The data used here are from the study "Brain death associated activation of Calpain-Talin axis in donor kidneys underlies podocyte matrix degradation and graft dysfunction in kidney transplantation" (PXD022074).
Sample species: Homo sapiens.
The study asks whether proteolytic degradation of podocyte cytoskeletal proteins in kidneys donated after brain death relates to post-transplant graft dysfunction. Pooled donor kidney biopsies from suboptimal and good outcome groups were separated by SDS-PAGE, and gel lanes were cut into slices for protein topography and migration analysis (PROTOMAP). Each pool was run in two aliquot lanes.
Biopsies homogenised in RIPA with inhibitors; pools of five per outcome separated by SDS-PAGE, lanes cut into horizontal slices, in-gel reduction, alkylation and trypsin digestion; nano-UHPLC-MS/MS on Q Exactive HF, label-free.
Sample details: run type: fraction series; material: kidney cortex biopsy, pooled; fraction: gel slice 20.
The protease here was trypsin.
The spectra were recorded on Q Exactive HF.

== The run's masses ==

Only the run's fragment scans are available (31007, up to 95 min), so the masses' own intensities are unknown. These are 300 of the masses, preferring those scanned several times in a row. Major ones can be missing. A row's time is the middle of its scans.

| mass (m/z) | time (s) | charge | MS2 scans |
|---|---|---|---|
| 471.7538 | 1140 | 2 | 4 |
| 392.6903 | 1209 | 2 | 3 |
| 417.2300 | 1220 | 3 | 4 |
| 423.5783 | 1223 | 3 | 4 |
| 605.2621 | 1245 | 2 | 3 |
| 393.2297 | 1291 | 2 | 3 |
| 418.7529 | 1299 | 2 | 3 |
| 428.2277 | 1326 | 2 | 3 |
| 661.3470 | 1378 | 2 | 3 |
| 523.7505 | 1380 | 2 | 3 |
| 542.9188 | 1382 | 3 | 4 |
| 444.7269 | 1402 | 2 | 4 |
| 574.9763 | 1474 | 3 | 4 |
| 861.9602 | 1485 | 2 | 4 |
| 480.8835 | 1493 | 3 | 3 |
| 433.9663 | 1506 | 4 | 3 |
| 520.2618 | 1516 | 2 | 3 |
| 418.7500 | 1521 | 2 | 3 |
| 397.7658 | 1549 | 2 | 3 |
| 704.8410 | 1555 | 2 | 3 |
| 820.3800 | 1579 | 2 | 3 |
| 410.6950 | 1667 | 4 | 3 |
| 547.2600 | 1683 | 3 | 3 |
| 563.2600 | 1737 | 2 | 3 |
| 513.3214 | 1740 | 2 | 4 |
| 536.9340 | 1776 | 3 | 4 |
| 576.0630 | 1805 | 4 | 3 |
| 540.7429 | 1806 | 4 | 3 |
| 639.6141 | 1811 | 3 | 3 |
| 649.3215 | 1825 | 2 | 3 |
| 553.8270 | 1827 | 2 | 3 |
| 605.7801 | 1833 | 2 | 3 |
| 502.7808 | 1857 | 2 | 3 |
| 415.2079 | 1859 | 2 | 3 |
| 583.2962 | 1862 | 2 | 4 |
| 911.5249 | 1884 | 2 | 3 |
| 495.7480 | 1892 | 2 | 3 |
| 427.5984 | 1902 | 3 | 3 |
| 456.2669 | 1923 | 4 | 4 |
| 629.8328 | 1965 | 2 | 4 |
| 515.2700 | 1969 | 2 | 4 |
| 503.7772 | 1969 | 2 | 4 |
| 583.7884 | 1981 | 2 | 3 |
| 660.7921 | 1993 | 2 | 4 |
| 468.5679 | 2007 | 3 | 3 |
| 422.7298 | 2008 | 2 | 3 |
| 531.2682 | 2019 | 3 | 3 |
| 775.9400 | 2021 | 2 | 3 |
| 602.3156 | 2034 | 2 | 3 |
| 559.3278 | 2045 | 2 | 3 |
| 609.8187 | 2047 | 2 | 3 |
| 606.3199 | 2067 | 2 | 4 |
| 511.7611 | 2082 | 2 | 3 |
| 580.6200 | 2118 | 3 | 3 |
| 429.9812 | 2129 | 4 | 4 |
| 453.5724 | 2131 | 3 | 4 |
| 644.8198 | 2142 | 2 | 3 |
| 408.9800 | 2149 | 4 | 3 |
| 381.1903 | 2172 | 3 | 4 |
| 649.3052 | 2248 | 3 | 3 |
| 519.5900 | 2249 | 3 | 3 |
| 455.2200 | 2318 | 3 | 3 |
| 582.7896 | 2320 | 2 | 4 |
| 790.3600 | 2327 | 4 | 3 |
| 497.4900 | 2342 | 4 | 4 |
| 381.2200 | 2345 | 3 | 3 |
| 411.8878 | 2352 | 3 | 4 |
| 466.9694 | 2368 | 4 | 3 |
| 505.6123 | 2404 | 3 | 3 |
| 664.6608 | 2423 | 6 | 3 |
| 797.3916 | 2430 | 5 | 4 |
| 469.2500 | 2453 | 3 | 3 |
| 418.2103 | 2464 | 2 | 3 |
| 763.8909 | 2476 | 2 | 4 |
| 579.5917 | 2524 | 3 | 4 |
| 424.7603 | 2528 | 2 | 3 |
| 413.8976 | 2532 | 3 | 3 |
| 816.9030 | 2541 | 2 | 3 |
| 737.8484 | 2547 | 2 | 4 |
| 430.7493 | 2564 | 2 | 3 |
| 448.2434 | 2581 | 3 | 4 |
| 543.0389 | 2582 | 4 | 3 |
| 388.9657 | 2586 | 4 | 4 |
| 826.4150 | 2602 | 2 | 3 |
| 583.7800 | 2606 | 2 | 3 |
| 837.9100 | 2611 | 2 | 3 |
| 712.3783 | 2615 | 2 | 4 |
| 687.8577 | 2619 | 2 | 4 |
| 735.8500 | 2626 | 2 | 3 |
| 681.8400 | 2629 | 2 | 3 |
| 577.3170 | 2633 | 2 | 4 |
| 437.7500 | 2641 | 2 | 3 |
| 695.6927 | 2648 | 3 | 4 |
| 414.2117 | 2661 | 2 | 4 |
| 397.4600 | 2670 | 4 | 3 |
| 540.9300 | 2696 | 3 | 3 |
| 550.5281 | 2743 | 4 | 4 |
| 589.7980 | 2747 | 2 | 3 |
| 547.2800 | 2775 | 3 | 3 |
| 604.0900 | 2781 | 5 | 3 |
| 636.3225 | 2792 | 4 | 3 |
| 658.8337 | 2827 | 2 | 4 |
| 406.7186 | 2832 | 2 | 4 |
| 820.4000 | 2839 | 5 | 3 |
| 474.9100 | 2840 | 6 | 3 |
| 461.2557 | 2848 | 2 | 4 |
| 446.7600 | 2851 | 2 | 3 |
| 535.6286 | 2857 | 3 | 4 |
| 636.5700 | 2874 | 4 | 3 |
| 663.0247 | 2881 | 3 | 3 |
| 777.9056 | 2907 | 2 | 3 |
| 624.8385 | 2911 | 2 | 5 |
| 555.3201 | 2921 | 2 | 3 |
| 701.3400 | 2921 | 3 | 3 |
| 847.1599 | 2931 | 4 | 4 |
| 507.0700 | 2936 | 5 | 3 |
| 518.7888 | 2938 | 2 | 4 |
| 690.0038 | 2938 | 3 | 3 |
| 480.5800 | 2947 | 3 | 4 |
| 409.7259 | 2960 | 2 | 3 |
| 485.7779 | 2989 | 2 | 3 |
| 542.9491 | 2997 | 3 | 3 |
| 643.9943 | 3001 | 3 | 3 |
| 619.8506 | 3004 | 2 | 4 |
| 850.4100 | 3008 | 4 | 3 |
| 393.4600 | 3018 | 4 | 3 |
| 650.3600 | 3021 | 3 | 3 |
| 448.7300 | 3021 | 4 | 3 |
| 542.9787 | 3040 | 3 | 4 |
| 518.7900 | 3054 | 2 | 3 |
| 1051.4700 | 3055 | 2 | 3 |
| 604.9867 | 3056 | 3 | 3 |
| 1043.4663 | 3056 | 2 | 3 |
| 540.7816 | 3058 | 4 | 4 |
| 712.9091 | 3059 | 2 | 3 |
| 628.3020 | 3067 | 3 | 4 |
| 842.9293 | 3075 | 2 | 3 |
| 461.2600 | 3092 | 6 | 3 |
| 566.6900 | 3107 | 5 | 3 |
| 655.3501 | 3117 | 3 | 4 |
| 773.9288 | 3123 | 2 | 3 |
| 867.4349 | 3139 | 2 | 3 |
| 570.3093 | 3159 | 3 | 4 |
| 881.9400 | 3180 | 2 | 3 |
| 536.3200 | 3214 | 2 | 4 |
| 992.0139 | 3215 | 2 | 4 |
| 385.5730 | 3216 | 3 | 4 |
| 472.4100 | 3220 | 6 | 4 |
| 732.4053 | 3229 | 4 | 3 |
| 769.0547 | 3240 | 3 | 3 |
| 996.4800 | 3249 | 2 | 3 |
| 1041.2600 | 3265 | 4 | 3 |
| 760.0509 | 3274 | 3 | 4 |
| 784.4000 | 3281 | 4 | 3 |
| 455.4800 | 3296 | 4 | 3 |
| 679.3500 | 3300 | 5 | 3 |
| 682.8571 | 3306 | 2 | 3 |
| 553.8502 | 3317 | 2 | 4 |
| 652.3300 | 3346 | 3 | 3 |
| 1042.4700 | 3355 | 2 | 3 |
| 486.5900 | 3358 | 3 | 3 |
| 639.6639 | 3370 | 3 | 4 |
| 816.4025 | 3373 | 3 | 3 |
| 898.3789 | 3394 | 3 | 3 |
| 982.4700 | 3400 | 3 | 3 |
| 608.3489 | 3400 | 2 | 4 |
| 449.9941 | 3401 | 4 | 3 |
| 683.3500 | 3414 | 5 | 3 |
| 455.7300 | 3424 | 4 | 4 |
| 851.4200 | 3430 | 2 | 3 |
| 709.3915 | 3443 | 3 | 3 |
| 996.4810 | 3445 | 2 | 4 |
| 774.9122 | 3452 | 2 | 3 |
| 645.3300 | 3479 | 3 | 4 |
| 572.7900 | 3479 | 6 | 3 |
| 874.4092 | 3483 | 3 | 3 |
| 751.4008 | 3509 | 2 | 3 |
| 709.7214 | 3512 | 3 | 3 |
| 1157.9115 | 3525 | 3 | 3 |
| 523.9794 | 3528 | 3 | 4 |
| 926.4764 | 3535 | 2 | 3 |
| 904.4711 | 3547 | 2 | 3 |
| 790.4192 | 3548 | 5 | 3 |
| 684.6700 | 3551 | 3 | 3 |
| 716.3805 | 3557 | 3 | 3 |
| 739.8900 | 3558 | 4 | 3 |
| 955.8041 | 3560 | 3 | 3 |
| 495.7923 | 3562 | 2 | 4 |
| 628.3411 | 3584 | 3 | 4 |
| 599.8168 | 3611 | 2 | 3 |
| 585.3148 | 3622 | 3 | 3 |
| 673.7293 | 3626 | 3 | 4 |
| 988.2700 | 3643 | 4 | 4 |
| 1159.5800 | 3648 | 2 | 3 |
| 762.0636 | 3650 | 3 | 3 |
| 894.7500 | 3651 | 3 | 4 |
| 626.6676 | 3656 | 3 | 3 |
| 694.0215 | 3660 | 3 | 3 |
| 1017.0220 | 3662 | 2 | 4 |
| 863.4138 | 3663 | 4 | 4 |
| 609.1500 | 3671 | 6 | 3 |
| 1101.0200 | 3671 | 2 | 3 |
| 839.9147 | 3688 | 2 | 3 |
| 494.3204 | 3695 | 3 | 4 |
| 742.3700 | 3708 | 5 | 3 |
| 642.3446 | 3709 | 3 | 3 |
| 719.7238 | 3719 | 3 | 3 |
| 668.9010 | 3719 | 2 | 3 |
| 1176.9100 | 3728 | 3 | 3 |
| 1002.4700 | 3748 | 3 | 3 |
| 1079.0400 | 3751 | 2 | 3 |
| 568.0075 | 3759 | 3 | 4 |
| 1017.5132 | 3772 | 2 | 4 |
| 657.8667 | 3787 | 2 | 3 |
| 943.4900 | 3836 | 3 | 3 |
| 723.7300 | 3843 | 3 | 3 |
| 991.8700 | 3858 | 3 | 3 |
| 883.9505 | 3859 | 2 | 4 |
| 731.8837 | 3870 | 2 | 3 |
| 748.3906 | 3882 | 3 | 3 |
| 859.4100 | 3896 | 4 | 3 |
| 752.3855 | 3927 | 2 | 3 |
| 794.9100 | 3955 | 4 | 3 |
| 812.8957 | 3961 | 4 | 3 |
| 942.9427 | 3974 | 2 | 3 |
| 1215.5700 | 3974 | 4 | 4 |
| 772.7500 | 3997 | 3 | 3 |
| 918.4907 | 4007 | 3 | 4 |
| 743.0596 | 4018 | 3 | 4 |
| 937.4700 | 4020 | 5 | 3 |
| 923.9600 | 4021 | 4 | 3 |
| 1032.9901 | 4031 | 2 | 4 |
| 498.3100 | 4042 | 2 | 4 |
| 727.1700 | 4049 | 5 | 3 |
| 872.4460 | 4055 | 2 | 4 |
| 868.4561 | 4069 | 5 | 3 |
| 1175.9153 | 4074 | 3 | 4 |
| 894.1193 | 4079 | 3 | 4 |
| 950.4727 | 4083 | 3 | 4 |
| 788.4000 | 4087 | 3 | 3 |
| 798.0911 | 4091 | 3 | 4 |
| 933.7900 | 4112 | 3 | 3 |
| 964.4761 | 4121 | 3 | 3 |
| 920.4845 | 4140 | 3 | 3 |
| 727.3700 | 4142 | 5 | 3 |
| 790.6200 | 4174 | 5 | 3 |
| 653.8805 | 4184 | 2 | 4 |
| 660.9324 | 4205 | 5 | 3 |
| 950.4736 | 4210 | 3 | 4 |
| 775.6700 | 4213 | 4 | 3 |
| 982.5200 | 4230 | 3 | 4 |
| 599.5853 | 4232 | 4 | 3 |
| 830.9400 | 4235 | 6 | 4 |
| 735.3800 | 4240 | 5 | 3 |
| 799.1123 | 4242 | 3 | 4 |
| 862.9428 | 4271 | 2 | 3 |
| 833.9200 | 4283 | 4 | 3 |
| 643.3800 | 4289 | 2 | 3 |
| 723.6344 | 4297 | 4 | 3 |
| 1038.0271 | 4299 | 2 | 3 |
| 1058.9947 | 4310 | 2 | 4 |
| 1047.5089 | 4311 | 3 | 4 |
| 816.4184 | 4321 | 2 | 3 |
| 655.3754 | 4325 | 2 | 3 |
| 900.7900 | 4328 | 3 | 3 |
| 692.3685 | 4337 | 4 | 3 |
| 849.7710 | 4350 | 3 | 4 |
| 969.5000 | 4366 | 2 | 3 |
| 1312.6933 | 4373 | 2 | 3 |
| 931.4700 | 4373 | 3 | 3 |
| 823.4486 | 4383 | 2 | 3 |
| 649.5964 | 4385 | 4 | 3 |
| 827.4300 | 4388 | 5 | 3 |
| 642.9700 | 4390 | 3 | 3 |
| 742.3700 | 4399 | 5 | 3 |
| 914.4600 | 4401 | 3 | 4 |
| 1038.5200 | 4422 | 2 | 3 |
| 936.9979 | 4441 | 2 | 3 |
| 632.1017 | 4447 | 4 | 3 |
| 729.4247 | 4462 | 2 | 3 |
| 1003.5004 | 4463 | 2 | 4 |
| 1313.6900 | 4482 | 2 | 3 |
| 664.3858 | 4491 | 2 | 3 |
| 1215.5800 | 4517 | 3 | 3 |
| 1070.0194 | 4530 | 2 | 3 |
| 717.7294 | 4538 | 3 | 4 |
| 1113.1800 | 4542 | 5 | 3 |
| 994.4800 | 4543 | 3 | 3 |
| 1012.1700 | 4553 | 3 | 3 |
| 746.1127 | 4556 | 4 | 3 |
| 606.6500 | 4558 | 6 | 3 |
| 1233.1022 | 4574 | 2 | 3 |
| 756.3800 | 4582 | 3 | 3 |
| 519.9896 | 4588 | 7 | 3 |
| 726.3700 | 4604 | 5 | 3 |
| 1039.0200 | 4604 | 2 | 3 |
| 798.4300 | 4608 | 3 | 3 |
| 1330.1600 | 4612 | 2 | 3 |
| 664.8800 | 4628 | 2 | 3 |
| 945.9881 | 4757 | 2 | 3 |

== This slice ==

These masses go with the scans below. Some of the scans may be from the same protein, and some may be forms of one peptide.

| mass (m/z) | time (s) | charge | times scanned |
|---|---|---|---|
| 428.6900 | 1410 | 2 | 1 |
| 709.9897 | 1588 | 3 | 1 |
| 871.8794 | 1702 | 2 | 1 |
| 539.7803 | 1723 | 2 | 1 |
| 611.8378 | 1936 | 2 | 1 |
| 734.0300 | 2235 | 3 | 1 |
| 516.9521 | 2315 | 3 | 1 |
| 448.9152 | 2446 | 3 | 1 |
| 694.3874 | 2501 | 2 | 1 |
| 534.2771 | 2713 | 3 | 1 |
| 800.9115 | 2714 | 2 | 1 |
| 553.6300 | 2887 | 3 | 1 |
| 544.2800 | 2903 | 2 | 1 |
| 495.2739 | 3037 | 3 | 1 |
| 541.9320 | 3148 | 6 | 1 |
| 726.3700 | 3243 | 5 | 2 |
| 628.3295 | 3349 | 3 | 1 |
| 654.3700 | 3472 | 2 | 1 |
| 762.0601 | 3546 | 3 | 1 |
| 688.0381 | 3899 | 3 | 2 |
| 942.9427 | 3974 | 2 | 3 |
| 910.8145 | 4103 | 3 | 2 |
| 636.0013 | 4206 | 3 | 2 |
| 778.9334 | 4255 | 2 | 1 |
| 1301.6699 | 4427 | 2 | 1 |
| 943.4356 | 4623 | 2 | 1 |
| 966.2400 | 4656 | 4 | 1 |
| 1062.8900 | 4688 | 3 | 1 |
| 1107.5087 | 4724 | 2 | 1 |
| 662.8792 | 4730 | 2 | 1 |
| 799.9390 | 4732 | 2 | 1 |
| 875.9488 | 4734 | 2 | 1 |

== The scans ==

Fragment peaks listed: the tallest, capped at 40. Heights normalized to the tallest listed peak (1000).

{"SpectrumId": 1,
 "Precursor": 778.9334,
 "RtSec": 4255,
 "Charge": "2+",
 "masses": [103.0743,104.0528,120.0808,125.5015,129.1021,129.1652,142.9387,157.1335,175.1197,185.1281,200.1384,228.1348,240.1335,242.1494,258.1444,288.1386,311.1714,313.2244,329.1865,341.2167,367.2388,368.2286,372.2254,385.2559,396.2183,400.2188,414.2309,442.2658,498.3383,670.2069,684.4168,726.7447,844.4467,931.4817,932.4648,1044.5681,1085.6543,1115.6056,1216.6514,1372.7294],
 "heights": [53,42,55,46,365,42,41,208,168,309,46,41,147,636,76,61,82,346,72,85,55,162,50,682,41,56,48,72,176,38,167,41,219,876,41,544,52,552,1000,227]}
Rank 1: LAGVTALSC(cam)WLPLR
Certainty: high, 99%
Close rivals: none close
From: Acyl-protein thioesterase 1 (LYPLA1, O75608)
Fragment annotation: 1216.65 -> y10, 931.48 -> y7, 385.26 -> y3, 242.15 -> b3, 1115.61 -> y9, 1044.57 -> y8, 313.22 -> a4, 185.13 -> b2, 1372.73 -> y12, 844.45 -> y6, 157.13 -> a2, 498.34 -> y4, 175.12 -> y1, 684.42 -> y5, 368.23 -> y3-NH3, 240.13 -> internal GVT-H2O, 341.22 -> b4, 258.14 -> internal GVT, 442.27 -> b5, 228.13 -> internal AGV

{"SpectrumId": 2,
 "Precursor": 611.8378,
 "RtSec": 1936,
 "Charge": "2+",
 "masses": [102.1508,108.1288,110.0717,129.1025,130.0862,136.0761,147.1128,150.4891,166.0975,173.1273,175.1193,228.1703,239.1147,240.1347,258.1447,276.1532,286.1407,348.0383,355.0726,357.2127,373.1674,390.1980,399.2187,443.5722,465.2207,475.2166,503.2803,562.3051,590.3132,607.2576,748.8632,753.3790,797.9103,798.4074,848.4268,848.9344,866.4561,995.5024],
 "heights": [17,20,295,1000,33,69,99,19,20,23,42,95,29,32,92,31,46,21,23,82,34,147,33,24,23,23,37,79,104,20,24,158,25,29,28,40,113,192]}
Rank 1: VKELYSLNEK
Certainty: high, 99%
Close rivals: none close
From: Mitochondrial calcium uniporter regulator 1 (MCUR1, Q96AQ8)
Fragment annotation: 129.10 -> y1-H2O, 995.50 -> y8, 753.38 -> y6, 390.20 -> y3, 866.46 -> y7, 590.31 -> y5, 147.11 -> y1, 228.17 -> b2, 258.14 -> y2-H2O, 357.21 -> b3, 562.31 -> y9²⁺, 136.08 -> imm Y, 503.28 -> y4, 373.17 -> y3-NH3, 130.09 -> y1-NH3, 276.15 -> y2

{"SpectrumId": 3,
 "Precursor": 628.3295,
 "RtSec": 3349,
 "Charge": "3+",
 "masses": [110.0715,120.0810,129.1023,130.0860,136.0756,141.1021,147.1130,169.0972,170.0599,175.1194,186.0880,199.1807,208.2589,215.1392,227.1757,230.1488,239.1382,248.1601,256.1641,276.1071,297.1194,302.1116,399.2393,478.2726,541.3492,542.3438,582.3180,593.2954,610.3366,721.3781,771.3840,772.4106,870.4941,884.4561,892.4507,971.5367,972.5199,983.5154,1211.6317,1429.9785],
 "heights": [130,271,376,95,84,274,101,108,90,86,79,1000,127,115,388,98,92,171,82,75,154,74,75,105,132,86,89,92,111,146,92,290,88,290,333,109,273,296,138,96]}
Rank 1: ILEANMDIVYKDMVTK
Certainty: high, 99%
Close rivals: none close
From: Mitochondrial calcium uniporter regulator 1 (MCUR1, Q96AQ8)
Fragment annotation: 199.18 -> a2, 227.18 -> b2, 129.10 -> y1-H2O, 983.52 -> y8, 884.46 -> y7, 248.16 -> y2, 721.38 -> y6, 1211.63 -> y10, 478.27 -> y4, 147.11 -> y1, 230.15 -> y2-H2O, 130.09 -> y1-NH3, 593.30 -> y5, 136.08 -> imm Y, 186.09 -> internal AN

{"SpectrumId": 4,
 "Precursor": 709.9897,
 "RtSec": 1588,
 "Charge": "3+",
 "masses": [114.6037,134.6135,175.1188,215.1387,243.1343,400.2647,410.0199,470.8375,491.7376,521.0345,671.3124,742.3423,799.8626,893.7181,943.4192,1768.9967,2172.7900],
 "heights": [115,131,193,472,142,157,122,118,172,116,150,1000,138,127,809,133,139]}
Rank 1: LESGGSNPTTSDSYGDRASAR
Certainty: low, 60%
Close rivals: none close
From: Protein phosphatase 1 regulatory subunit 12B (PPP1R12B, O60237), if the peptide is right
Fragment annotation: 742.34 -> b8, 943.42 -> y19²⁺, 215.14 -> a2, 175.12 -> y1, 491.74 -> y9²⁺, 243.13 -> b2

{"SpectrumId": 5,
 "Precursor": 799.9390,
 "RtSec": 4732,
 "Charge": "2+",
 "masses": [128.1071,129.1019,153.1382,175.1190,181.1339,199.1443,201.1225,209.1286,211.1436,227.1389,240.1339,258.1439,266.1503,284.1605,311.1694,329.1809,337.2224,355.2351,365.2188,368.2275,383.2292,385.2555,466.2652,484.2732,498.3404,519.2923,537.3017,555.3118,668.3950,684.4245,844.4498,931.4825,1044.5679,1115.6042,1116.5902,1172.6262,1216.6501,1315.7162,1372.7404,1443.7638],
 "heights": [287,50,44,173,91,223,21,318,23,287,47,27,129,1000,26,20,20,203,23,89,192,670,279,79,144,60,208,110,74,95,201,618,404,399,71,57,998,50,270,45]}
Relative to scan 1, the neutral mass is about 42.01 Da heavier. Recurring here: scan 1's y4, y5, y6, y7, y8, y9, y10 and y12. Moved by the same mass: scan 1's b2 to 227.14, b3 to 284.16, b4 to 383.23, b5 to 484.27.
Rank 1: (ac)-LAGVTALSC(cam)WLPLR
Certainty: medium, 80%
Close rivals: none close
From: Acyl-protein thioesterase 1 (LYPLA1, O75608), if the peptide is right
Fragment annotation: 284.16 -> b3, 1216.65 -> y10, 385.26 -> y3, 931.48 -> y7, 1044.57 -> y8, 1115.60 -> y9, 209.13 -> b2-H2O, 128.11 -> a1, 227.14 -> b2, 466.27 -> b5-H2O, 1372.74 -> y12, 199.14 -> a2, 537.30 -> b6-H2O, 355.24 -> a4, 844.45 -> y6, 383.23 -> b4, 175.12 -> y1, 498.34 -> y4, 266.15 -> b3-H2O, 555.31 -> b6, 684.42 -> y5, 368.23 -> y3-NH3, 484.27 -> b5, 668.40 -> b7, 1315.72 -> y11, 240.13 -> internal GVT-H2O, 258.14 -> internal GVT, 365.22 -> b4-H2O, 211.14 -> internal LP, 201.12 -> internal VT, 329.18 -> internal AGVT

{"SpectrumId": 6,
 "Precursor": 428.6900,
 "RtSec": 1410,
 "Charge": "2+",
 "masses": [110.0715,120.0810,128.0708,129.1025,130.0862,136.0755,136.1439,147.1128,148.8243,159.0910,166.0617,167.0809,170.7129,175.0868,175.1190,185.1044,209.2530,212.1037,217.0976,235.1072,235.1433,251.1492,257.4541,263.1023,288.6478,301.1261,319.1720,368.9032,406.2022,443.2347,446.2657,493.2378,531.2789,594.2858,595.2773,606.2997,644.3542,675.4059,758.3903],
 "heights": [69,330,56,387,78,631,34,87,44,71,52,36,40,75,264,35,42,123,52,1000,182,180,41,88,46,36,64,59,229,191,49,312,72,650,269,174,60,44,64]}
Rank 1: DFTSSGSR
Certainty: high, 99%
Close rivals: none close
From: Mitochondrial calcium uniporter regulator 1 (MCUR1, Q96AQ8)
Fragment annotation: 235.11 -> a2, 594.29 -> y6, 120.08 -> imm F, 493.24 -> y5, 175.12 -> y1, 406.20 -> y4, 263.10 -> b2, 319.17 -> y3

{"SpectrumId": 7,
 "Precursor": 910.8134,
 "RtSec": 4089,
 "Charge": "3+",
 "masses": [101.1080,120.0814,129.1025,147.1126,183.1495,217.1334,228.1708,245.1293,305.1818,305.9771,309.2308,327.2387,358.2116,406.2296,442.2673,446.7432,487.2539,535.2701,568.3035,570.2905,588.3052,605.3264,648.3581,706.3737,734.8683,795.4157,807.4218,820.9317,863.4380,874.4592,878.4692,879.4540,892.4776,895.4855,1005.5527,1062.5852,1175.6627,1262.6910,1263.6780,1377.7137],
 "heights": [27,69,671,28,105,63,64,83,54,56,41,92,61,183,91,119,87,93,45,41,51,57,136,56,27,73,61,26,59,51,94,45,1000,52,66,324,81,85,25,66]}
Rank 1: KVVDYTTAKEFADSLGIPFLETSAK
Certainty: high, 99%
Close rivals: none close
From: Ras-related protein Rab-1A (RAB1A, P62820)
Fragment annotation: 892.48 -> y8, 129.10 -> y1-H2O, 1062.59 -> y10, 406.23 -> y4, 648.36 -> y6, 446.74 -> y8²⁺, 878.47 -> b8, 535.27 -> y5, 327.24 -> b3, 442.27 -> b4, 487.25 -> internal PFLE, 1262.69 -> y12, 245.13 -> internal PF, 1175.66 -> y11, 795.42 -> y7, 120.08 -> imm F, 1005.55 -> y9, 1377.71 -> y13, 228.17 -> b2, 217.13 -> internal PF-CO, 807.42 -> b7, 358.21 -> internal IPF, 863.44 -> b16²⁺, 605.33 -> b5, 706.37 -> b6, 305.18 -> y3, 588.31 -> b5-NH3, 874.46 -> y8-H2O, 568.30 -> b10²⁺, 309.23 -> b3-H2O, 147.11 -> y1, 101.11 -> a1, 734.87 -> b13²⁺

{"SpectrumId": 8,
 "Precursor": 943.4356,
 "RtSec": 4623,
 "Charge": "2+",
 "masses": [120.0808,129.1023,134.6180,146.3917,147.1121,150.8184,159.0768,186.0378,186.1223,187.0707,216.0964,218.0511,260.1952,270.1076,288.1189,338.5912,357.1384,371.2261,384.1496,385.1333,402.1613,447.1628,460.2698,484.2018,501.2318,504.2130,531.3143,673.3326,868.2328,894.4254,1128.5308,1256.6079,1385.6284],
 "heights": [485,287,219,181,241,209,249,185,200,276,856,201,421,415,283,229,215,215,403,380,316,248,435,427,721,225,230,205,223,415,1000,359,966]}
Rank 1: N(deam)ATNVEQSFMTMAAEIK
Certainty: high, 98%
Close rivals: none close
From: Ras-related protein Rab-1A (RAB1A, P62820)
Fragment annotation: 1128.53 -> y10, 1385.63 -> y12, 216.10 -> internal TN, 501.23 -> b5, 120.08 -> imm F, 460.27 -> y4, 484.20 -> b5-NH3, 260.20 -> y2, 270.11 -> b3-H2O, 894.43 -> y8, 384.15 -> b4-H2O, 385.13 -> b4-NH3, 1256.61 -> y11, 402.16 -> b4, 129.10 -> y1-H2O, 288.12 -> b3, 187.07 -> b2, 159.08 -> a2, 147.11 -> y1, 531.31 -> y5, 371.23 -> y3-H2O

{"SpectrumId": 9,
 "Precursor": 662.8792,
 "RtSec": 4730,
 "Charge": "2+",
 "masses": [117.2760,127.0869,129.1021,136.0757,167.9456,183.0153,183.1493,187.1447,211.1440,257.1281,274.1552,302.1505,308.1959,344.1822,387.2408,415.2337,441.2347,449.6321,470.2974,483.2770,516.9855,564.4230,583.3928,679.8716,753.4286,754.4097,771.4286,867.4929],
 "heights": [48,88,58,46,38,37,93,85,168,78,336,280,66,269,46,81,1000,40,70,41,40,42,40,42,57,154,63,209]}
Rank 1: (+26)-QFIDKLLPPID
Certainty: fairly high, 90%
Close rivals: none close
From: Acyl-protein thioesterase 1 (LYPLA1, O75608)
Fragment annotation: 441.23 -> y4, 274.16 -> a2, 302.15 -> b2, 344.18 -> y3, 867.49 -> b7-NH3, 211.14 -> internal LP, 754.41 -> b6-NH3, 183.15 -> internal LP-CO, 127.09 -> a1, 415.23 -> b3, 470.30 -> internal IDKL, 308.20 -> internal LPP, 753.43 -> b6-H2O, 387.24 -> a3

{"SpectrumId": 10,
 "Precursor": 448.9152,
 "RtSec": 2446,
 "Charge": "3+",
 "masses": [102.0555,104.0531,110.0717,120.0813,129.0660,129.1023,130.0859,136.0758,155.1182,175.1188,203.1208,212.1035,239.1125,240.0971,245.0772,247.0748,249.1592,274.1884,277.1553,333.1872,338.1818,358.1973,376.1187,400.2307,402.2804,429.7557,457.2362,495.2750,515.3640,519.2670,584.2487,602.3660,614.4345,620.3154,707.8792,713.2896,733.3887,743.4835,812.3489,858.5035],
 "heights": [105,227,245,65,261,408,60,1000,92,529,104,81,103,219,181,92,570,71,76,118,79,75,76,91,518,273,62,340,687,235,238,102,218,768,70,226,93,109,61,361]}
Rank 1: QQVMDEVIKVR
Certainty: high, 99%
Close rivals: none close
From: Mitochondrial calcium uniporter regulator 1 (MCUR1, Q96AQ8)
Fragment annotation: 515.36 -> y4, 175.12 -> y1, 402.28 -> y3, 858.50 -> y7, 495.28 -> y8²⁺, 429.76 -> y7²⁺, 584.25 -> b5-H2O, 104.05 -> imm M, 713.29 -> b6-H2O, 240.10 -> b2-NH3, 614.43 -> y5, 245.08 -> internal DE, 743.48 -> y6, 102.06 -> imm E, 239.11 -> b2-H2O, 247.07 -> internal MD, 338.18 -> b3-H2O, 376.12 -> internal MDE, 274.19 -> y2

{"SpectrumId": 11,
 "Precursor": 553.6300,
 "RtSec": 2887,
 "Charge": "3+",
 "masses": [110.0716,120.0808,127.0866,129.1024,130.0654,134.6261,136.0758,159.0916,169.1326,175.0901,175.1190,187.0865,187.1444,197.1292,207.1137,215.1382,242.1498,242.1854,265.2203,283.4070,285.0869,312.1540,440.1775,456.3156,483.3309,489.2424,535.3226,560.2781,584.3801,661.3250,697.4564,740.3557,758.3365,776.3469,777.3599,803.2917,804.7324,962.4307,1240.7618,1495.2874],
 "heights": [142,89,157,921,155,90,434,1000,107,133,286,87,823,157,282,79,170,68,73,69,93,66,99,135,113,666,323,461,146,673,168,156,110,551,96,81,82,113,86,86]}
Rank 1: TIKLQIWDTAGQER
Certainty: fairly high, 90%
Close rivals: none close
From: Ras-related protein Rab-1A (RAB1A, P62820) (or a close relative)
Fragment annotation: 159.09 -> imm W, 187.14 -> a2, 661.33 -> y6, 489.24 -> y4, 776.35 -> y7, 560.28 -> y5, 175.12 -> y1, 242.15 -> internal LQ, 697.46 -> b6, 197.13 -> b2-H2O, 584.38 -> b5, 456.32 -> b4, 483.33 -> internal IKLQ, 962.43 -> y8, 758.34 -> y7-H2O, 215.14 -> b2, 242.19 -> internal IK

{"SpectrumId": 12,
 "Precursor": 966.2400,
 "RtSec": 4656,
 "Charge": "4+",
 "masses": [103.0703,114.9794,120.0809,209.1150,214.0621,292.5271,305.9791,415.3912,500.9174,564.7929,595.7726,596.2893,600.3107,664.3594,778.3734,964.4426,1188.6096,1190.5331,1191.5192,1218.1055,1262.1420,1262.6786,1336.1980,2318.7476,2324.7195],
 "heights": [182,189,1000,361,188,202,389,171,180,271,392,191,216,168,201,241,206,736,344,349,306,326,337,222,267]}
Rank 1: EDFQRIPELAINPLGDRIIN(deam)AFFPEGEDQVNFR isolated at M+1
Certainty: low, 50%
Close rivals: EDFQRIPELAIN(deam)PLGDRIINAFFPEGEDQVNFR isolated at M+1, very low, 5%
From: Calcineurin B homologous protein 1 (CHP1, Q99653), if the peptide is right
Fragment annotation under the best match: 120.08 -> imm F, 1190.53 -> y10, 595.77 -> y10²⁺, 1218.11 -> y21²⁺, 1336.20 -> b23²⁺, 1262.68 -> b22²⁺, 564.79 -> b9²⁺, 964.44 -> y8, 600.31 -> b10²⁺, 778.37 -> y6

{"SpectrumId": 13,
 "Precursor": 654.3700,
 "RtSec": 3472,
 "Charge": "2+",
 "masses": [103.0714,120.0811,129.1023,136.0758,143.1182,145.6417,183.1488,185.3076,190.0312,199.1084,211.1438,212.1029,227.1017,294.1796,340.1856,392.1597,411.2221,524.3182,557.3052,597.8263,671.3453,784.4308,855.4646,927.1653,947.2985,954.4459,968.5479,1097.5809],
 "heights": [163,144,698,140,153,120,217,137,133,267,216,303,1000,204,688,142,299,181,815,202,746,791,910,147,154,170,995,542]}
Rank 1: IPELAINPLGDR
Certainty: high, 99%
Close rivals: none close
From: Calcineurin B homologous protein 1 (CHP1, Q99653)
Fragment annotation: 227.10 -> internal PE, 968.55 -> y9, 855.46 -> y8, 557.31 -> y5, 784.43 -> y7, 671.35 -> y6, 340.19 -> b3, 1097.58 -> y10, 212.10 -> internal NP, 411.22 -> internal PELA, 199.11 -> internal PE-CO, 183.15 -> a2, 211.14 -> b2, 597.83 -> y11²⁺

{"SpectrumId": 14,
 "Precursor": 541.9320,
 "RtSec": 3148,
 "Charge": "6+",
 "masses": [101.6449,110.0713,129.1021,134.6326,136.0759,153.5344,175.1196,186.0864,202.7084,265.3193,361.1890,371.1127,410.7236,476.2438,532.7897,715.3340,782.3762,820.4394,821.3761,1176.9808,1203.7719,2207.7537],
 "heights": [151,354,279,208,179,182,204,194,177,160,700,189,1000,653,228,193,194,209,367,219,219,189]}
Rank 1: NRHEIAVMLLEGGANPDAKDHYEATAMHR
Certainty: fairly high, 90%
Close rivals: none close
From: 26S proteasome non-ATPase regulatory subunit 10 (PSMD10, O75832)
Fragment annotation: 410.72 -> b7²⁺, 361.19 -> b6²⁺, 476.24 -> b8²⁺, 821.38 -> y14²⁺, 110.07 -> imm H, 532.79 -> b9²⁺, 820.44 -> b7, 175.12 -> y1, 186.09 -> internal AN, 715.33 -> y12²⁺, 136.08 -> imm Y

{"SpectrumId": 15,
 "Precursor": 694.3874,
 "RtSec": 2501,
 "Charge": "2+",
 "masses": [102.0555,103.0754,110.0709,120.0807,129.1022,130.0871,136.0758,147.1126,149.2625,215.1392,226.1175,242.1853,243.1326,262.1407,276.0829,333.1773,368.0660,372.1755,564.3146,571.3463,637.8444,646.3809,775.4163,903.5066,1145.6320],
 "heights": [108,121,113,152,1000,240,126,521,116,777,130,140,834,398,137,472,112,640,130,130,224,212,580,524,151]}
Rank 1: LEELKESILADK
Certainty: high, 99%
Close rivals: none close
From: 26S proteasome non-ATPase regulatory subunit 10 (PSMD10, O75832)
Fragment annotation: 129.10 -> y1-H2O, 243.13 -> b2, 215.14 -> a2, 372.18 -> b3, 775.42 -> y7, 903.51 -> y8, 147.11 -> y1, 333.18 -> y3, 262.14 -> y2, 130.09 -> y1-NH3, 637.84 -> y11²⁺, 646.38 -> y6, 1145.63 -> y10, 242.19 -> internal LK, 564.31 -> y10-H2O²⁺, 102.06 -> imm E

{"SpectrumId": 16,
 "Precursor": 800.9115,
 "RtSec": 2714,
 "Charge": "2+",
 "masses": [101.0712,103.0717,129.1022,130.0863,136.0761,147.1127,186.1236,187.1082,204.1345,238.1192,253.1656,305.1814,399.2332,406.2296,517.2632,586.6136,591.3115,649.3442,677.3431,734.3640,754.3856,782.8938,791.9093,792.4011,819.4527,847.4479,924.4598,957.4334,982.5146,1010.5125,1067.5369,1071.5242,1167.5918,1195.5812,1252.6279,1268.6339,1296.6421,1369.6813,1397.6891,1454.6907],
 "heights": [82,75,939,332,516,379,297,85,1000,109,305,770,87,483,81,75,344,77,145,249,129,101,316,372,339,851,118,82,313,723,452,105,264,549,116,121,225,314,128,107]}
Rank 1: LREMFGLYGQTTGK
Certainty: high, 99%
Close rivals: none close
From: Small COPII coat GTPase SAR1B (SAR1B, Q9Y6B6)
Fragment annotation: 204.13 -> y2, 129.10 -> y1-H2O, 847.45 -> b7, 305.18 -> y3, 1010.51 -> b8, 1195.58 -> b10, 136.08 -> imm Y, 406.23 -> y4, 1067.54 -> b9, 147.11 -> y1, 792.40 -> precursor-NH3²⁺, 591.31 -> y6, 819.45 -> a7, 130.09 -> y1-NH3, 791.91 -> precursor-H2O²⁺, 982.51 -> a8, 253.17 -> b2-NH3, 186.12 -> y2-H2O, 1167.59 -> a10, 734.36 -> b6, 1296.64 -> b11, 677.34 -> b5, 1397.69 -> b12, 399.23 -> b3, 187.11 -> y2-NH3, 101.07 -> imm Q, 517.26 -> y5-NH3, 649.34 -> a5

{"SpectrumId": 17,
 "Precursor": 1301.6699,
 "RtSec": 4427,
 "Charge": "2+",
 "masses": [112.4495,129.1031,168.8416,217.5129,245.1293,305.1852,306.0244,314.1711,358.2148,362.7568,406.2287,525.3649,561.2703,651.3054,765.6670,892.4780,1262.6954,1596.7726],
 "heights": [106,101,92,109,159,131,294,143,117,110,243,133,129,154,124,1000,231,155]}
Against scan 7, this peptide measures about 128.09 Da lighter. The peaks in common include scan 7's y3, y4, y8 and y12. Shifted by that mass: scan 7's b4 to 314.17 (b3 here).
Rank 1: VVDYTTAKEFADSLGIPFLETSAK
Certainty: low, 60%
Close rivals: none close
From: Ras-related protein Rab-1A (RAB1A, P62820), if the peptide is right
Fragment annotation: 892.48 -> y8, 406.23 -> y4, 1262.70 -> y12, 245.13 -> internal PF, 314.17 -> b3, 305.19 -> y3, 358.21 -> internal IPF, 129.10 -> y1-H2O

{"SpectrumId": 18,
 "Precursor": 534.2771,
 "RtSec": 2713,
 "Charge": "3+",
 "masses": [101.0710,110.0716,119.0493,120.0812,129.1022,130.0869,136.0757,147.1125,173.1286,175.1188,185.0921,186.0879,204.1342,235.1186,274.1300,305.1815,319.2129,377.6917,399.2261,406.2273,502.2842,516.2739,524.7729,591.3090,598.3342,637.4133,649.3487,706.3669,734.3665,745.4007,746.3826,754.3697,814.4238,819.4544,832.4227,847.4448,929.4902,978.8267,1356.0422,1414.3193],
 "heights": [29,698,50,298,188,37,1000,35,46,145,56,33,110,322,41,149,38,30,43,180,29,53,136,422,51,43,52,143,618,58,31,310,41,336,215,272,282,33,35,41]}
Same neutral mass as scan 16, at another charge and at about the same time. Recurring here: scan 16's b6, b7, y1, y2, y3, y4 and y6.
Rank 1: LREMFGLYGQTTGK
Certainty: high, 99%
Close rivals: none close
From: Small COPII coat GTPase SAR1B (SAR1B, Q9Y6B6)
Fragment annotation: 136.08 -> imm Y, 734.37 -> b6, 591.31 -> y6, 819.45 -> a7, 754.37 -> y7, 120.08 -> imm F, 847.44 -> b7, 129.10 -> y1-H2O, 406.23 -> y4, 305.18 -> y3, 706.37 -> a6, 204.13 -> y2, 516.27 -> y5-H2O, 130.09 -> y1-NH3, 147.11 -> y1, 186.09 -> internal GQ, 377.69 -> y7²⁺, 101.07 -> imm Q

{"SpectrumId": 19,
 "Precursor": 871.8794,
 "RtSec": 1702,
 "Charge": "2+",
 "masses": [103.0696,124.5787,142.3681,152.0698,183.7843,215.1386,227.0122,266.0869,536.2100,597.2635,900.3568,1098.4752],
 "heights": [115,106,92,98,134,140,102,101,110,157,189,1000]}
Rank 1: LESGGSNPTTSDSYGDR
Certainty: low, 60%
Close rivals: none close
From: Protein phosphatase 1 regulatory subunit 12B (PPP1R12B, O60237), if the peptide is right
Fragment annotation: 1098.48 -> y10, 900.36 -> y8, 597.26 -> y5, 215.14 -> a2

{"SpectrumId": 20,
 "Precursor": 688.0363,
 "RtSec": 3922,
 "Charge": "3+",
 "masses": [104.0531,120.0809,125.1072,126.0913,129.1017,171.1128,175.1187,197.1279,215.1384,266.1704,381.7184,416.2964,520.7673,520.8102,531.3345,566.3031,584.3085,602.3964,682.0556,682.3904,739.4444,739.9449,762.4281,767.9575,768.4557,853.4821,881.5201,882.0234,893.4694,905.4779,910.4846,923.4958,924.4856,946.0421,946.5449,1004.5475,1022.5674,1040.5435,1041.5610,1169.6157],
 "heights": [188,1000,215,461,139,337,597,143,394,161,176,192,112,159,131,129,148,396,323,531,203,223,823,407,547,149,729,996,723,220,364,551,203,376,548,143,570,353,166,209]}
Rank 1: ELNARPLEVFMC(cam)SVLKR
Certainty: high, 99%
Close rivals: none close
From: Small COPII coat GTPase SAR1B (SAR1B, Q9Y6B6)
Fragment annotation: 120.08 -> imm F, 762.43 -> y6, 893.47 -> y7, 175.12 -> y1, 1022.57 -> b9, 923.50 -> b8, 602.40 -> y5, 215.14 -> a2, 910.48 -> y15²⁺, 1040.54 -> y8, 905.48 -> b8-H2O, 1169.62 -> b10, 416.30 -> y3, 104.05 -> imm M, 381.72 -> y6²⁺, 584.31 -> b5, 1004.55 -> b9-H2O, 566.30 -> b5-H2O, 520.77 -> y8²⁺

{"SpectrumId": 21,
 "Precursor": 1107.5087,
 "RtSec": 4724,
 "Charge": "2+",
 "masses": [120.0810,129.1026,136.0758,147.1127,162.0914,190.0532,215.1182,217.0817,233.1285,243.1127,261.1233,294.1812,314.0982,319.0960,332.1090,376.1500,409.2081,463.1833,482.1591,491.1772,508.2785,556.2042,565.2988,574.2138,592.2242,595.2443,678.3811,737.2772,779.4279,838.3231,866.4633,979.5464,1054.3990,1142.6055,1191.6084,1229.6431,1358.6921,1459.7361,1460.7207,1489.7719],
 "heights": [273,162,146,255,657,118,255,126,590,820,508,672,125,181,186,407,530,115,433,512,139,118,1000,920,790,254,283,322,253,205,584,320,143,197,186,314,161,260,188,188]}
Rank 1: (ac)-FADDTYTESYISTIGVDFK
Certainty: fairly high, 90%
Close rivals: none close
From: Ras-related protein Rab-1A (RAB1A, P62820) (or a close relative)
Fragment annotation: 565.30 -> y5, 574.21 -> b5-H2O, 243.11 -> b2-H2O, 592.22 -> b5, 294.18 -> y2, 162.09 -> a1, 233.13 -> a2, 866.46 -> y8, 409.21 -> y3, 491.18 -> b4, 261.12 -> b2, 376.15 -> b3, 737.28 -> b6-H2O, 979.55 -> y9, 1229.64 -> y11, 678.38 -> y6, 120.08 -> imm F, 1459.74 -> y13, 147.11 -> y1, 779.43 -> y7, 838.32 -> b7-H2O, 1142.61 -> y10, 332.11 -> internal DDT, 129.10 -> y1-H2O, 1358.69 -> y12, 136.08 -> imm Y, 1054.40 -> b9-H2O, 508.28 -> y4, 217.08 -> internal DT, 314.10 -> internal DDT-H2O, 463.18 -> a4

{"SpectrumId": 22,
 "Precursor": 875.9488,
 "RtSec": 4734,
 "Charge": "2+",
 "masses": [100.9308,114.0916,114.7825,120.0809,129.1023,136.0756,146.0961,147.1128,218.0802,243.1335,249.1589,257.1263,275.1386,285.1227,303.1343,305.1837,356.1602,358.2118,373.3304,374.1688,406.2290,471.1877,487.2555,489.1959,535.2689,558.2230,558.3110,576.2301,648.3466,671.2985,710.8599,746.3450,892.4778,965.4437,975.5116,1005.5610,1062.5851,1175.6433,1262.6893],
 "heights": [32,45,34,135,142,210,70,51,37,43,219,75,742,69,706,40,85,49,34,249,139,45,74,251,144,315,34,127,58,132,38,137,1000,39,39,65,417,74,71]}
Relative to scan 7, this peptide measures about 979.54 Da lighter. Recurring here: that scan's y3, y4, y5, y6, y8, y9, y10 and y12.
Rank 1: (+26)-EFADSLGIPFLETSAK
Certainty: fairly high, 90%
Close rivals: none close
From: Ras-related protein Rab-1A (RAB1A, P62820) (or a close relative)
Fragment annotation: 892.48 -> y8, 275.14 -> a2, 303.13 -> b2, 1062.59 -> y10, 558.22 -> b5-H2O, 489.20 -> b4, 374.17 -> b3, 535.27 -> y5, 129.10 -> y1-H2O, 406.23 -> y4, 746.35 -> b7, 120.08 -> imm F, 671.30 -> b6-H2O, 576.23 -> b5, 356.16 -> b3-H2O, 487.26 -> internal PFLE, 1262.69 -> y12, 285.12 -> b2-H2O, 1005.56 -> y9, 648.35 -> y6, 147.11 -> y1, 358.21 -> internal IPF, 471.19 -> b4-H2O, 243.13 -> internal LE, 305.18 -> y3

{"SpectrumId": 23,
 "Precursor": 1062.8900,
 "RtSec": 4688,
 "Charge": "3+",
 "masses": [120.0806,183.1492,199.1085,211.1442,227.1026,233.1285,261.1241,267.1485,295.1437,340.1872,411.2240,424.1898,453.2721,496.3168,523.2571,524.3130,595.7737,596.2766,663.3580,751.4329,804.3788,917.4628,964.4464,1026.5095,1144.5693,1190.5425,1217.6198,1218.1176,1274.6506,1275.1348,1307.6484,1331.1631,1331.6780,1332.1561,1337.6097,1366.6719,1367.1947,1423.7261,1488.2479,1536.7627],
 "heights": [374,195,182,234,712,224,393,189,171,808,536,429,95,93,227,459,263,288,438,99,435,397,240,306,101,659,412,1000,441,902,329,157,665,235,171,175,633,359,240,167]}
Rank 1: IPELAINPLGDRIIN(deam)AFFPEGEDQVNFR isolated at M+1
Certainty: low, 45%
Close rivals: IPELAIN(deam)PLGDRIINAFFPEGEDQVNFR isolated at M+1, low, 40%
From: Calcineurin B homologous protein 1 (CHP1, Q99653)
Fragment annotation under the best match: 1218.12 -> y21²⁺, 1275.13 -> y22²⁺, 340.19 -> b3, 227.10 -> internal PE, 1331.68 -> y23²⁺, 1190.54 -> y10, 1367.19 -> y24²⁺, 411.22 -> internal PELA, 524.31 -> b5, 663.36 -> y5, 120.08 -> imm F, 1423.73 -> y25²⁺, 596.28 -> y10²⁺+i, 595.77 -> y10²⁺, 1488.25 -> y26²⁺, 964.45 -> y8, 211.14 -> b2, 183.15 -> a2, 267.15 -> internal FF-CO, 199.11 -> internal PE-CO, 295.14 -> internal FF, 1337.61 -> y11, 1536.76 -> y27²⁺, 751.43 -> b7, 453.27 -> b4, 496.32 -> a5

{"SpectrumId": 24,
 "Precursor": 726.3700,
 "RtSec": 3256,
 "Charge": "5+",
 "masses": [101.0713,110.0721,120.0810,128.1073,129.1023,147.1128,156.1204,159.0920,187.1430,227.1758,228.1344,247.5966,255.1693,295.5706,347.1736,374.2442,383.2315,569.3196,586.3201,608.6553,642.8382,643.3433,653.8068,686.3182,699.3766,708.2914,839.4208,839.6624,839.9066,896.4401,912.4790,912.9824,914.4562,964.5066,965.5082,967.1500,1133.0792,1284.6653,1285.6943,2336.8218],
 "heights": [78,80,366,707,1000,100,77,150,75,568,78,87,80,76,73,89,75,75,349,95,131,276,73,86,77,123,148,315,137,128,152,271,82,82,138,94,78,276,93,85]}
Rank 1: NIANPTAMLLSASNMLRHLNLEYHSSMIADAVK isolated at M+2
Certainty: very low, 20%
Close rivals: NIANPTAMLLSASN(deam)MLRHLNLEYHSSMIADAVK isolated at M+1, very low, 20%; NIAN(deam)PTAMLLSASNMLRHLNLEYHSSMIADAVK isolated at M+1, very low, 15%; NIANPTAMLLSASNMLRHLN(deam)LEYHSSMIADAVK isolated at M+1, very low, 5%
The extra dalton could be deamidation or an isotope peak.
From: Isocitrate dehydrogenase [NAD] subunit beta, mitochondrial (IDH3B, O43837), if the peptide is right
Fragment annotation under the best match: 129.10 -> y1-H2O, 1284.67 -> b13, 147.11 -> y1, 914.46 -> y16²⁺, 110.07 -> imm H, 228.13 -> b2

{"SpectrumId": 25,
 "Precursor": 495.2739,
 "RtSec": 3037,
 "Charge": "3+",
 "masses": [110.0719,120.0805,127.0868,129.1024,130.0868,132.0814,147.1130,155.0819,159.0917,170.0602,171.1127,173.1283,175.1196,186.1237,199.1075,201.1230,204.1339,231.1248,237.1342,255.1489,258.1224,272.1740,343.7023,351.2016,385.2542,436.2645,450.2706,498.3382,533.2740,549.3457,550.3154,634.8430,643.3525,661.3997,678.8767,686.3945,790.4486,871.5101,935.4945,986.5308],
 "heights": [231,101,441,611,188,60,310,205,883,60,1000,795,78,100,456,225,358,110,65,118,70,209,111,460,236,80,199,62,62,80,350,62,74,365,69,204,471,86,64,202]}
Rank 1: PTWLDGKHVVFGK
Certainty: high, 99%
Close rivals: none close
From: Peptidyl-prolyl cis-trans isomerase C (PPIC, P45877)
Fragment annotation: 171.11 -> a2, 159.09 -> imm W, 129.10 -> y1-H2O, 351.20 -> y3, 199.11 -> b2, 204.13 -> y2, 550.32 -> y10²⁺, 147.11 -> y1, 110.07 -> imm H, 686.39 -> y6, 986.53 -> y9, 450.27 -> y4, 130.09 -> y1-NH3, 343.70 -> y6²⁺, 120.08 -> imm F, 186.12 -> y2-H2O, 871.51 -> y8, 549.35 -> y5, 436.26 -> y8²⁺, 643.35 -> y11²⁺, 237.13 -> internal HV, 634.84 -> y11-NH3²⁺

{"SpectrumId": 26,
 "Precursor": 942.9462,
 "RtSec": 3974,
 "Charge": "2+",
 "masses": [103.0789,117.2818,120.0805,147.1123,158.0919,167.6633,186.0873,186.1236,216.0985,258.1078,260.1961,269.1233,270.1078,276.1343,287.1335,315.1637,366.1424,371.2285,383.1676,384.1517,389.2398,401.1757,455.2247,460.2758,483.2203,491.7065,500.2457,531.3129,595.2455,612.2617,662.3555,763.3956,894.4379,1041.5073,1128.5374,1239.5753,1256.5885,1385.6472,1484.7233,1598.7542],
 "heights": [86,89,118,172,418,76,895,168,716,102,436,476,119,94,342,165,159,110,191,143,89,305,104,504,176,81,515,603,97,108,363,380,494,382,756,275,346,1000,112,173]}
Against scan 8, the neutral mass is about 0.98 Da lighter. Recurring here: that scan's y1, y2, y4, y5, y8, y10, y11 and y12. Shifted by that mass: that scan's b2 to 186.09, b3 to 287.13, b4 to 401.18, b5 to 500.25.
Rank 1: NATNVEQSFMTMAAEIK
Certainty: high, 99%
Close rivals: none close
From: Ras-related protein Rab-1A (RAB1A, P62820)
Fragment annotation: 1385.65 -> y12, 186.09 -> b2, 1128.54 -> y10, 216.10 -> internal TN, 531.31 -> y5, 500.25 -> b5, 460.28 -> y4, 894.44 -> y8, 269.12 -> b3-H2O, 260.20 -> y2, 158.09 -> a2, 1041.51 -> y9, 763.40 -> y7, 662.36 -> y6, 1256.59 -> y11, 287.13 -> b3, 401.18 -> b4, 1239.58 -> y11-NH3, 383.17 -> b4-H2O, 483.22 -> b5-NH3, 1598.75 -> y14, 147.11 -> y1, 315.16 -> internal TNV, 384.15 -> b4-NH3, 270.11 -> b3-NH3, 120.08 -> imm F, 1484.72 -> y13, 371.23 -> y3-H2O, 612.26 -> b6-NH3, 258.11 -> internal EQ, 389.24 -> y3

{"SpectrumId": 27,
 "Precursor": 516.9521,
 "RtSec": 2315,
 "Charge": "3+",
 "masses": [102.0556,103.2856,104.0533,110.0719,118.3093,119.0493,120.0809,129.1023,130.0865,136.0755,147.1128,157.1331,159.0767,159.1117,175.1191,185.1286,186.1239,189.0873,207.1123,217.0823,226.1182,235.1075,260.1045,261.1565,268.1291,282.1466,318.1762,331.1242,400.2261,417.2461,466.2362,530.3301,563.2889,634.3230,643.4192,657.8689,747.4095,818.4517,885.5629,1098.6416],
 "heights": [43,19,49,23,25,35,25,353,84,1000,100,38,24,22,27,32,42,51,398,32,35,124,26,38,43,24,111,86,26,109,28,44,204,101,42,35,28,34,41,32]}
Rank 1: YASENVNKLLVGNK
Certainty: high, 99%
Close rivals: none close
From: Ras-related protein Rab-1A (RAB1A, P62820) (or a close relative)
Fragment annotation: 136.08 -> imm Y, 207.11 -> a2, 129.10 -> y1-H2O, 235.11 -> b2, 318.18 -> y3, 417.25 -> y4, 147.11 -> y1, 331.12 -> internal SEN, 130.09 -> y1-NH3, 189.09 -> internal SE-CO, 530.33 -> y5, 102.06 -> imm E, 643.42 -> y6, 885.56 -> y8, 261.16 -> y2, 657.87 -> y12²⁺, 217.08 -> internal SE, 400.23 -> y4-NH3, 159.08 -> internal AS

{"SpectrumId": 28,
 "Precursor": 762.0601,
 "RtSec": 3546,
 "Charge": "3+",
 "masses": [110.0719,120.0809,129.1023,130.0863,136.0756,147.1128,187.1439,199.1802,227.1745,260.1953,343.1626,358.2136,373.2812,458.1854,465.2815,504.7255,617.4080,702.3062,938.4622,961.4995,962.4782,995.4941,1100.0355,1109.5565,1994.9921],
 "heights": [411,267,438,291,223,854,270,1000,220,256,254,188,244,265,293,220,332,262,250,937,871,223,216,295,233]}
Rank 1: IITHPNFN(deam)GNTLDNDIMLIK
Certainty: fairly high, 85%
Close rivals: IITHPN(deam)FNGNTLDNDIMLIK, very low, 10%
Localization is not certain.
From: Trypsin (P00761, Sus scrofa), a common contaminant
Fragment annotation under the best match: 199.18 -> a2, 961.50 -> y8, 147.11 -> y1, 129.10 -> y1-H2O, 110.07 -> imm H, 617.41 -> y5, 465.28 -> b4, 130.09 -> y1-NH3, 187.14 -> y3²⁺, 120.08 -> imm F, 458.19 -> internal LDND, 260.20 -> y2, 343.16 -> internal LDN, 938.46 -> b8, 373.28 -> y3, 995.49 -> b9, 227.17 -> b2, 358.21 -> internal IML

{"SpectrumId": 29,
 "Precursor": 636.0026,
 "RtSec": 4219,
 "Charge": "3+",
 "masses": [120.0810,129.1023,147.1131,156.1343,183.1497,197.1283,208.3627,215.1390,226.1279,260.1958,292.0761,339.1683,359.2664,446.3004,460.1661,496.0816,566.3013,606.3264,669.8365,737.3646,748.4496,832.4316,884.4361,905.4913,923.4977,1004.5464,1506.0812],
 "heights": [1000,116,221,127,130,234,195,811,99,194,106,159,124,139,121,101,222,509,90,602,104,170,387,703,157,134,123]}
Relative to scan 20, this peptide measures about 156.10 Da lighter. Recurring here: that scan's b8. Moved by the same mass: scan 20's y3 to 260.20 (y2 here), y5 to 446.30 (y4 here), y6 to 606.33 (y5 here), y7 to 737.36 (y6 here), y8 to 884.44 (y7 here).
Rank 1: ELNARPLEVFMC(cam)SVLK
Certainty: high, 99%
Close rivals: none close
From: Small COPII coat GTPase SAR1B (SAR1B, Q9Y6B6)
Fragment annotation: 120.08 -> imm F, 215.14 -> a2, 905.49 -> b8-H2O, 737.36 -> y6, 606.33 -> y5, 884.44 -> y7, 566.30 -> b5-H2O, 147.11 -> y1, 260.20 -> y2, 832.43 -> y14²⁺, 339.17 -> b3-H2O, 923.50 -> b8, 446.30 -> y4, 1004.55 -> b9-H2O, 359.27 -> y3, 129.10 -> y1-H2O, 292.08 -> internal MC(cam)

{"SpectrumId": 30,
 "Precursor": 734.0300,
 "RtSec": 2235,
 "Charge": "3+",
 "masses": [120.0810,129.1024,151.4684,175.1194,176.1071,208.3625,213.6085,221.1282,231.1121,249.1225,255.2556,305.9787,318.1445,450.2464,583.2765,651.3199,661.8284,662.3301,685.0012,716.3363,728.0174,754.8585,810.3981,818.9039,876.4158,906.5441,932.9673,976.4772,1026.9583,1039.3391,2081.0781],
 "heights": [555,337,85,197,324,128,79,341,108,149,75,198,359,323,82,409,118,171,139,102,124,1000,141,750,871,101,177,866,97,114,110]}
Rank 1: FTSLDKGENGTLSREDFQR
Certainty: fairly high, 90%
Close rivals: none close
From: Calcineurin B homologous protein 1 (CHP1, Q99653)
Fragment annotation: 754.86 -> y13²⁺, 876.42 -> y15²⁺, 976.48 -> y17²⁺, 818.90 -> y14²⁺, 120.08 -> imm F, 651.32 -> y17³⁺, 318.14 -> b3-H2O, 221.13 -> a2, 450.25 -> y3, 175.12 -> y1, 932.97 -> y16²⁺, 662.33 -> y11²⁺+i, 249.12 -> b2, 810.40 -> y14-NH3²⁺, 685.00 -> y18³⁺, 728.02 -> precursor-H2O³⁺, 661.83 -> y11²⁺, 231.11 -> b2-H2O

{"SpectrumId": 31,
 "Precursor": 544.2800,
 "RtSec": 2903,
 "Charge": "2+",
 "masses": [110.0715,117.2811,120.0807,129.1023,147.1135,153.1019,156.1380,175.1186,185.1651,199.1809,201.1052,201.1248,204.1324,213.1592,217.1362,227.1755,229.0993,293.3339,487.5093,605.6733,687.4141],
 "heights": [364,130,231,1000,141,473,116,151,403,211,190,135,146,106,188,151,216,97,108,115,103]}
Rank 1: no reliable match

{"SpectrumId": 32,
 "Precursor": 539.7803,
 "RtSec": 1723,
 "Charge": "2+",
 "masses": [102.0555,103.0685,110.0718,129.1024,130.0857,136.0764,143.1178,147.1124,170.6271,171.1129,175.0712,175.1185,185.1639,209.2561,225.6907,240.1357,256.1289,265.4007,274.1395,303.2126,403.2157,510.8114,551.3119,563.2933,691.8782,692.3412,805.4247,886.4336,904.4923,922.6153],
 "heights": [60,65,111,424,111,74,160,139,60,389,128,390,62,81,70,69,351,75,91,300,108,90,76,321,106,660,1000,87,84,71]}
Rank 1: SSVLEMEKR
Certainty: high, 99%
Close rivals: none close
From: Protein phosphatase 1 regulatory subunit 12B (PPP1R12B, O60237)
Fragment annotation: 805.42 -> y6, 692.34 -> y5, 175.12 -> y1, 256.13 -> b3-H2O, 563.29 -> y4, 303.21 -> y2, 175.07 -> b2, 403.22 -> y6²⁺, 274.14 -> b3, 886.43 -> b8-H2O, 904.49 -> y7, 102.06 -> imm E

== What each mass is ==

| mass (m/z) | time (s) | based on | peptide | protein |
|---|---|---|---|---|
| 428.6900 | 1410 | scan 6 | DFTSSGSR | MCUR1 |
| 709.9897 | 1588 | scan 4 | LESGGSNPTTSDSYGDRASAR (uncertain) | PPP1R12B, if the peptide is right |
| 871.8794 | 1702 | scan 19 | LESGGSNPTTSDSYGDR (uncertain) | PPP1R12B, if the peptide is right |
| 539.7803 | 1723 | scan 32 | SSVLEMEKR | PPP1R12B |
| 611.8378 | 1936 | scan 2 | VKELYSLNEK | MCUR1 |
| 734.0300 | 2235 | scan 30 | FTSLDKGENGTLSREDFQR | CHP1 |
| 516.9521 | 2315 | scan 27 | YASENVNKLLVGNK | RAB1A (or a close relative) |
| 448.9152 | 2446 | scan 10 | QQVMDEVIKVR | MCUR1 |
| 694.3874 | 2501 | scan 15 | LEELKESILADK | PSMD10 |
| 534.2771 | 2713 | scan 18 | LREMFGLYGQTTGK | SAR1B |
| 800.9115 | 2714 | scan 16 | LREMFGLYGQTTGK | SAR1B |
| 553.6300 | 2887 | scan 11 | TIKLQIWDTAGQER | RAB1A (or a close relative) |
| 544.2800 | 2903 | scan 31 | no label | - |
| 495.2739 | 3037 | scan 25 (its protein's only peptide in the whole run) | PTWLDGKHVVFGK | PPIC (rests on one peptide) |
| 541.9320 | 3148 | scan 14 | NRHEIAVMLLEGGANPDAKDHYEATAMHR | PSMD10 |
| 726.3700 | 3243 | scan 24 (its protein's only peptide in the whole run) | NIANPTAMLLSASNMLRHLNLEYHSSMIADAVK isolated at M+2 (only a guess) | IDH3B, if the peptide is right (rests on one peptide) |
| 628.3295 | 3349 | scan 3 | ILEANMDIVYKDMVTK | MCUR1 |
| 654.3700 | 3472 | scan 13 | IPELAINPLGDR | CHP1 |
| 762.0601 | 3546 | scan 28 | IITHPNFN(deam)GNTLDNDIMLIK (site uncertain) | Trypsin (P00761) of Sus scrofa, a contaminant |
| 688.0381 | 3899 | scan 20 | ELNARPLEVFMC(cam)SVLKR | SAR1B |
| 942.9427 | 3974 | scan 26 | NATNVEQSFMTMAAEIK | RAB1A |
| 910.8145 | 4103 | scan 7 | KVVDYTTAKEFADSLGIPFLETSAK | RAB1A |
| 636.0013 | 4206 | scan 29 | ELNARPLEVFMC(cam)SVLK | SAR1B |
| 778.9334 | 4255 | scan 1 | LAGVTALSC(cam)WLPLR | LYPLA1 |
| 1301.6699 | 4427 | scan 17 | VVDYTTAKEFADSLGIPFLETSAK (uncertain) | RAB1A, if the peptide is right |
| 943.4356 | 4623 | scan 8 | N(deam)ATNVEQSFMTMAAEIK | RAB1A |
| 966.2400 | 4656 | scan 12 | EDFQRIPELAINPLGDRIIN(deam)AFFPEGEDQVNFR isolated at M+1 (only a guess) | CHP1, if the peptide is right |
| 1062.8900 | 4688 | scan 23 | IPELAINPLGDRIIN(deam)AFFPEGEDQVNFR isolated at M+1 (uncertain) | CHP1 |
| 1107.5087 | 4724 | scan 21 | (ac)-FADDTYTESYISTIGVDFK | RAB1A (or a close relative) |
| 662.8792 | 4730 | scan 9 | (+26)-QFIDKLLPPID | LYPLA1 |
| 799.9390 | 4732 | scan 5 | (ac)-LAGVTALSC(cam)WLPLR (uncertain) | LYPLA1, if the peptide is right |
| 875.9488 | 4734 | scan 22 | (+26)-EFADSLGIPFLETSAK | RAB1A (or a close relative) |

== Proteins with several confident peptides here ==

- Scans 1 and 9: 2 peptides of Acyl-protein thioesterase 1 (LYPLA1, O75608). These scans cover residues 136-149 and 220-230 of its 230 residues. Scan 5 may belong here too.
- Scans 2, 3, 6 and 10: 4 peptides of Mitochondrial calcium uniporter regulator 1 (MCUR1, Q96AQ8). These scans cover residues 155-162, 195-210, 258-268 and 282-291 of its 359 residues.
- Scans 7, 8, 11, 21, 22, 26 and 27: 6 peptides of Ras-related protein Rab-1A (RAB1A, P62820). These scans cover residues 31-49, 59-72, 112-125 and 132-173 of its 205 residues. 4 of the peptides could also come from a close relative. Scan 17 may belong here too.
- Scans 13, 23 and 30: 3 peptides of Calcineurin B homologous protein 1 (CHP1, Q99653). These scans cover residues 35-81 of its 195 residues. Scan 12 may belong here too.
- Scans 14 and 15: 2 peptides of 26S proteasome non-ATPase regulatory subunit 10 (PSMD10, O75832). These scans cover residues 19-30 and 117-145 of its 226 residues.
- Scans 16, 18, 20 and 29: 3 peptides of Small COPII coat GTPase SAR1B (SAR1B, Q9Y6B6). These scans cover residues 147-160 and 167-183 of its 198 residues.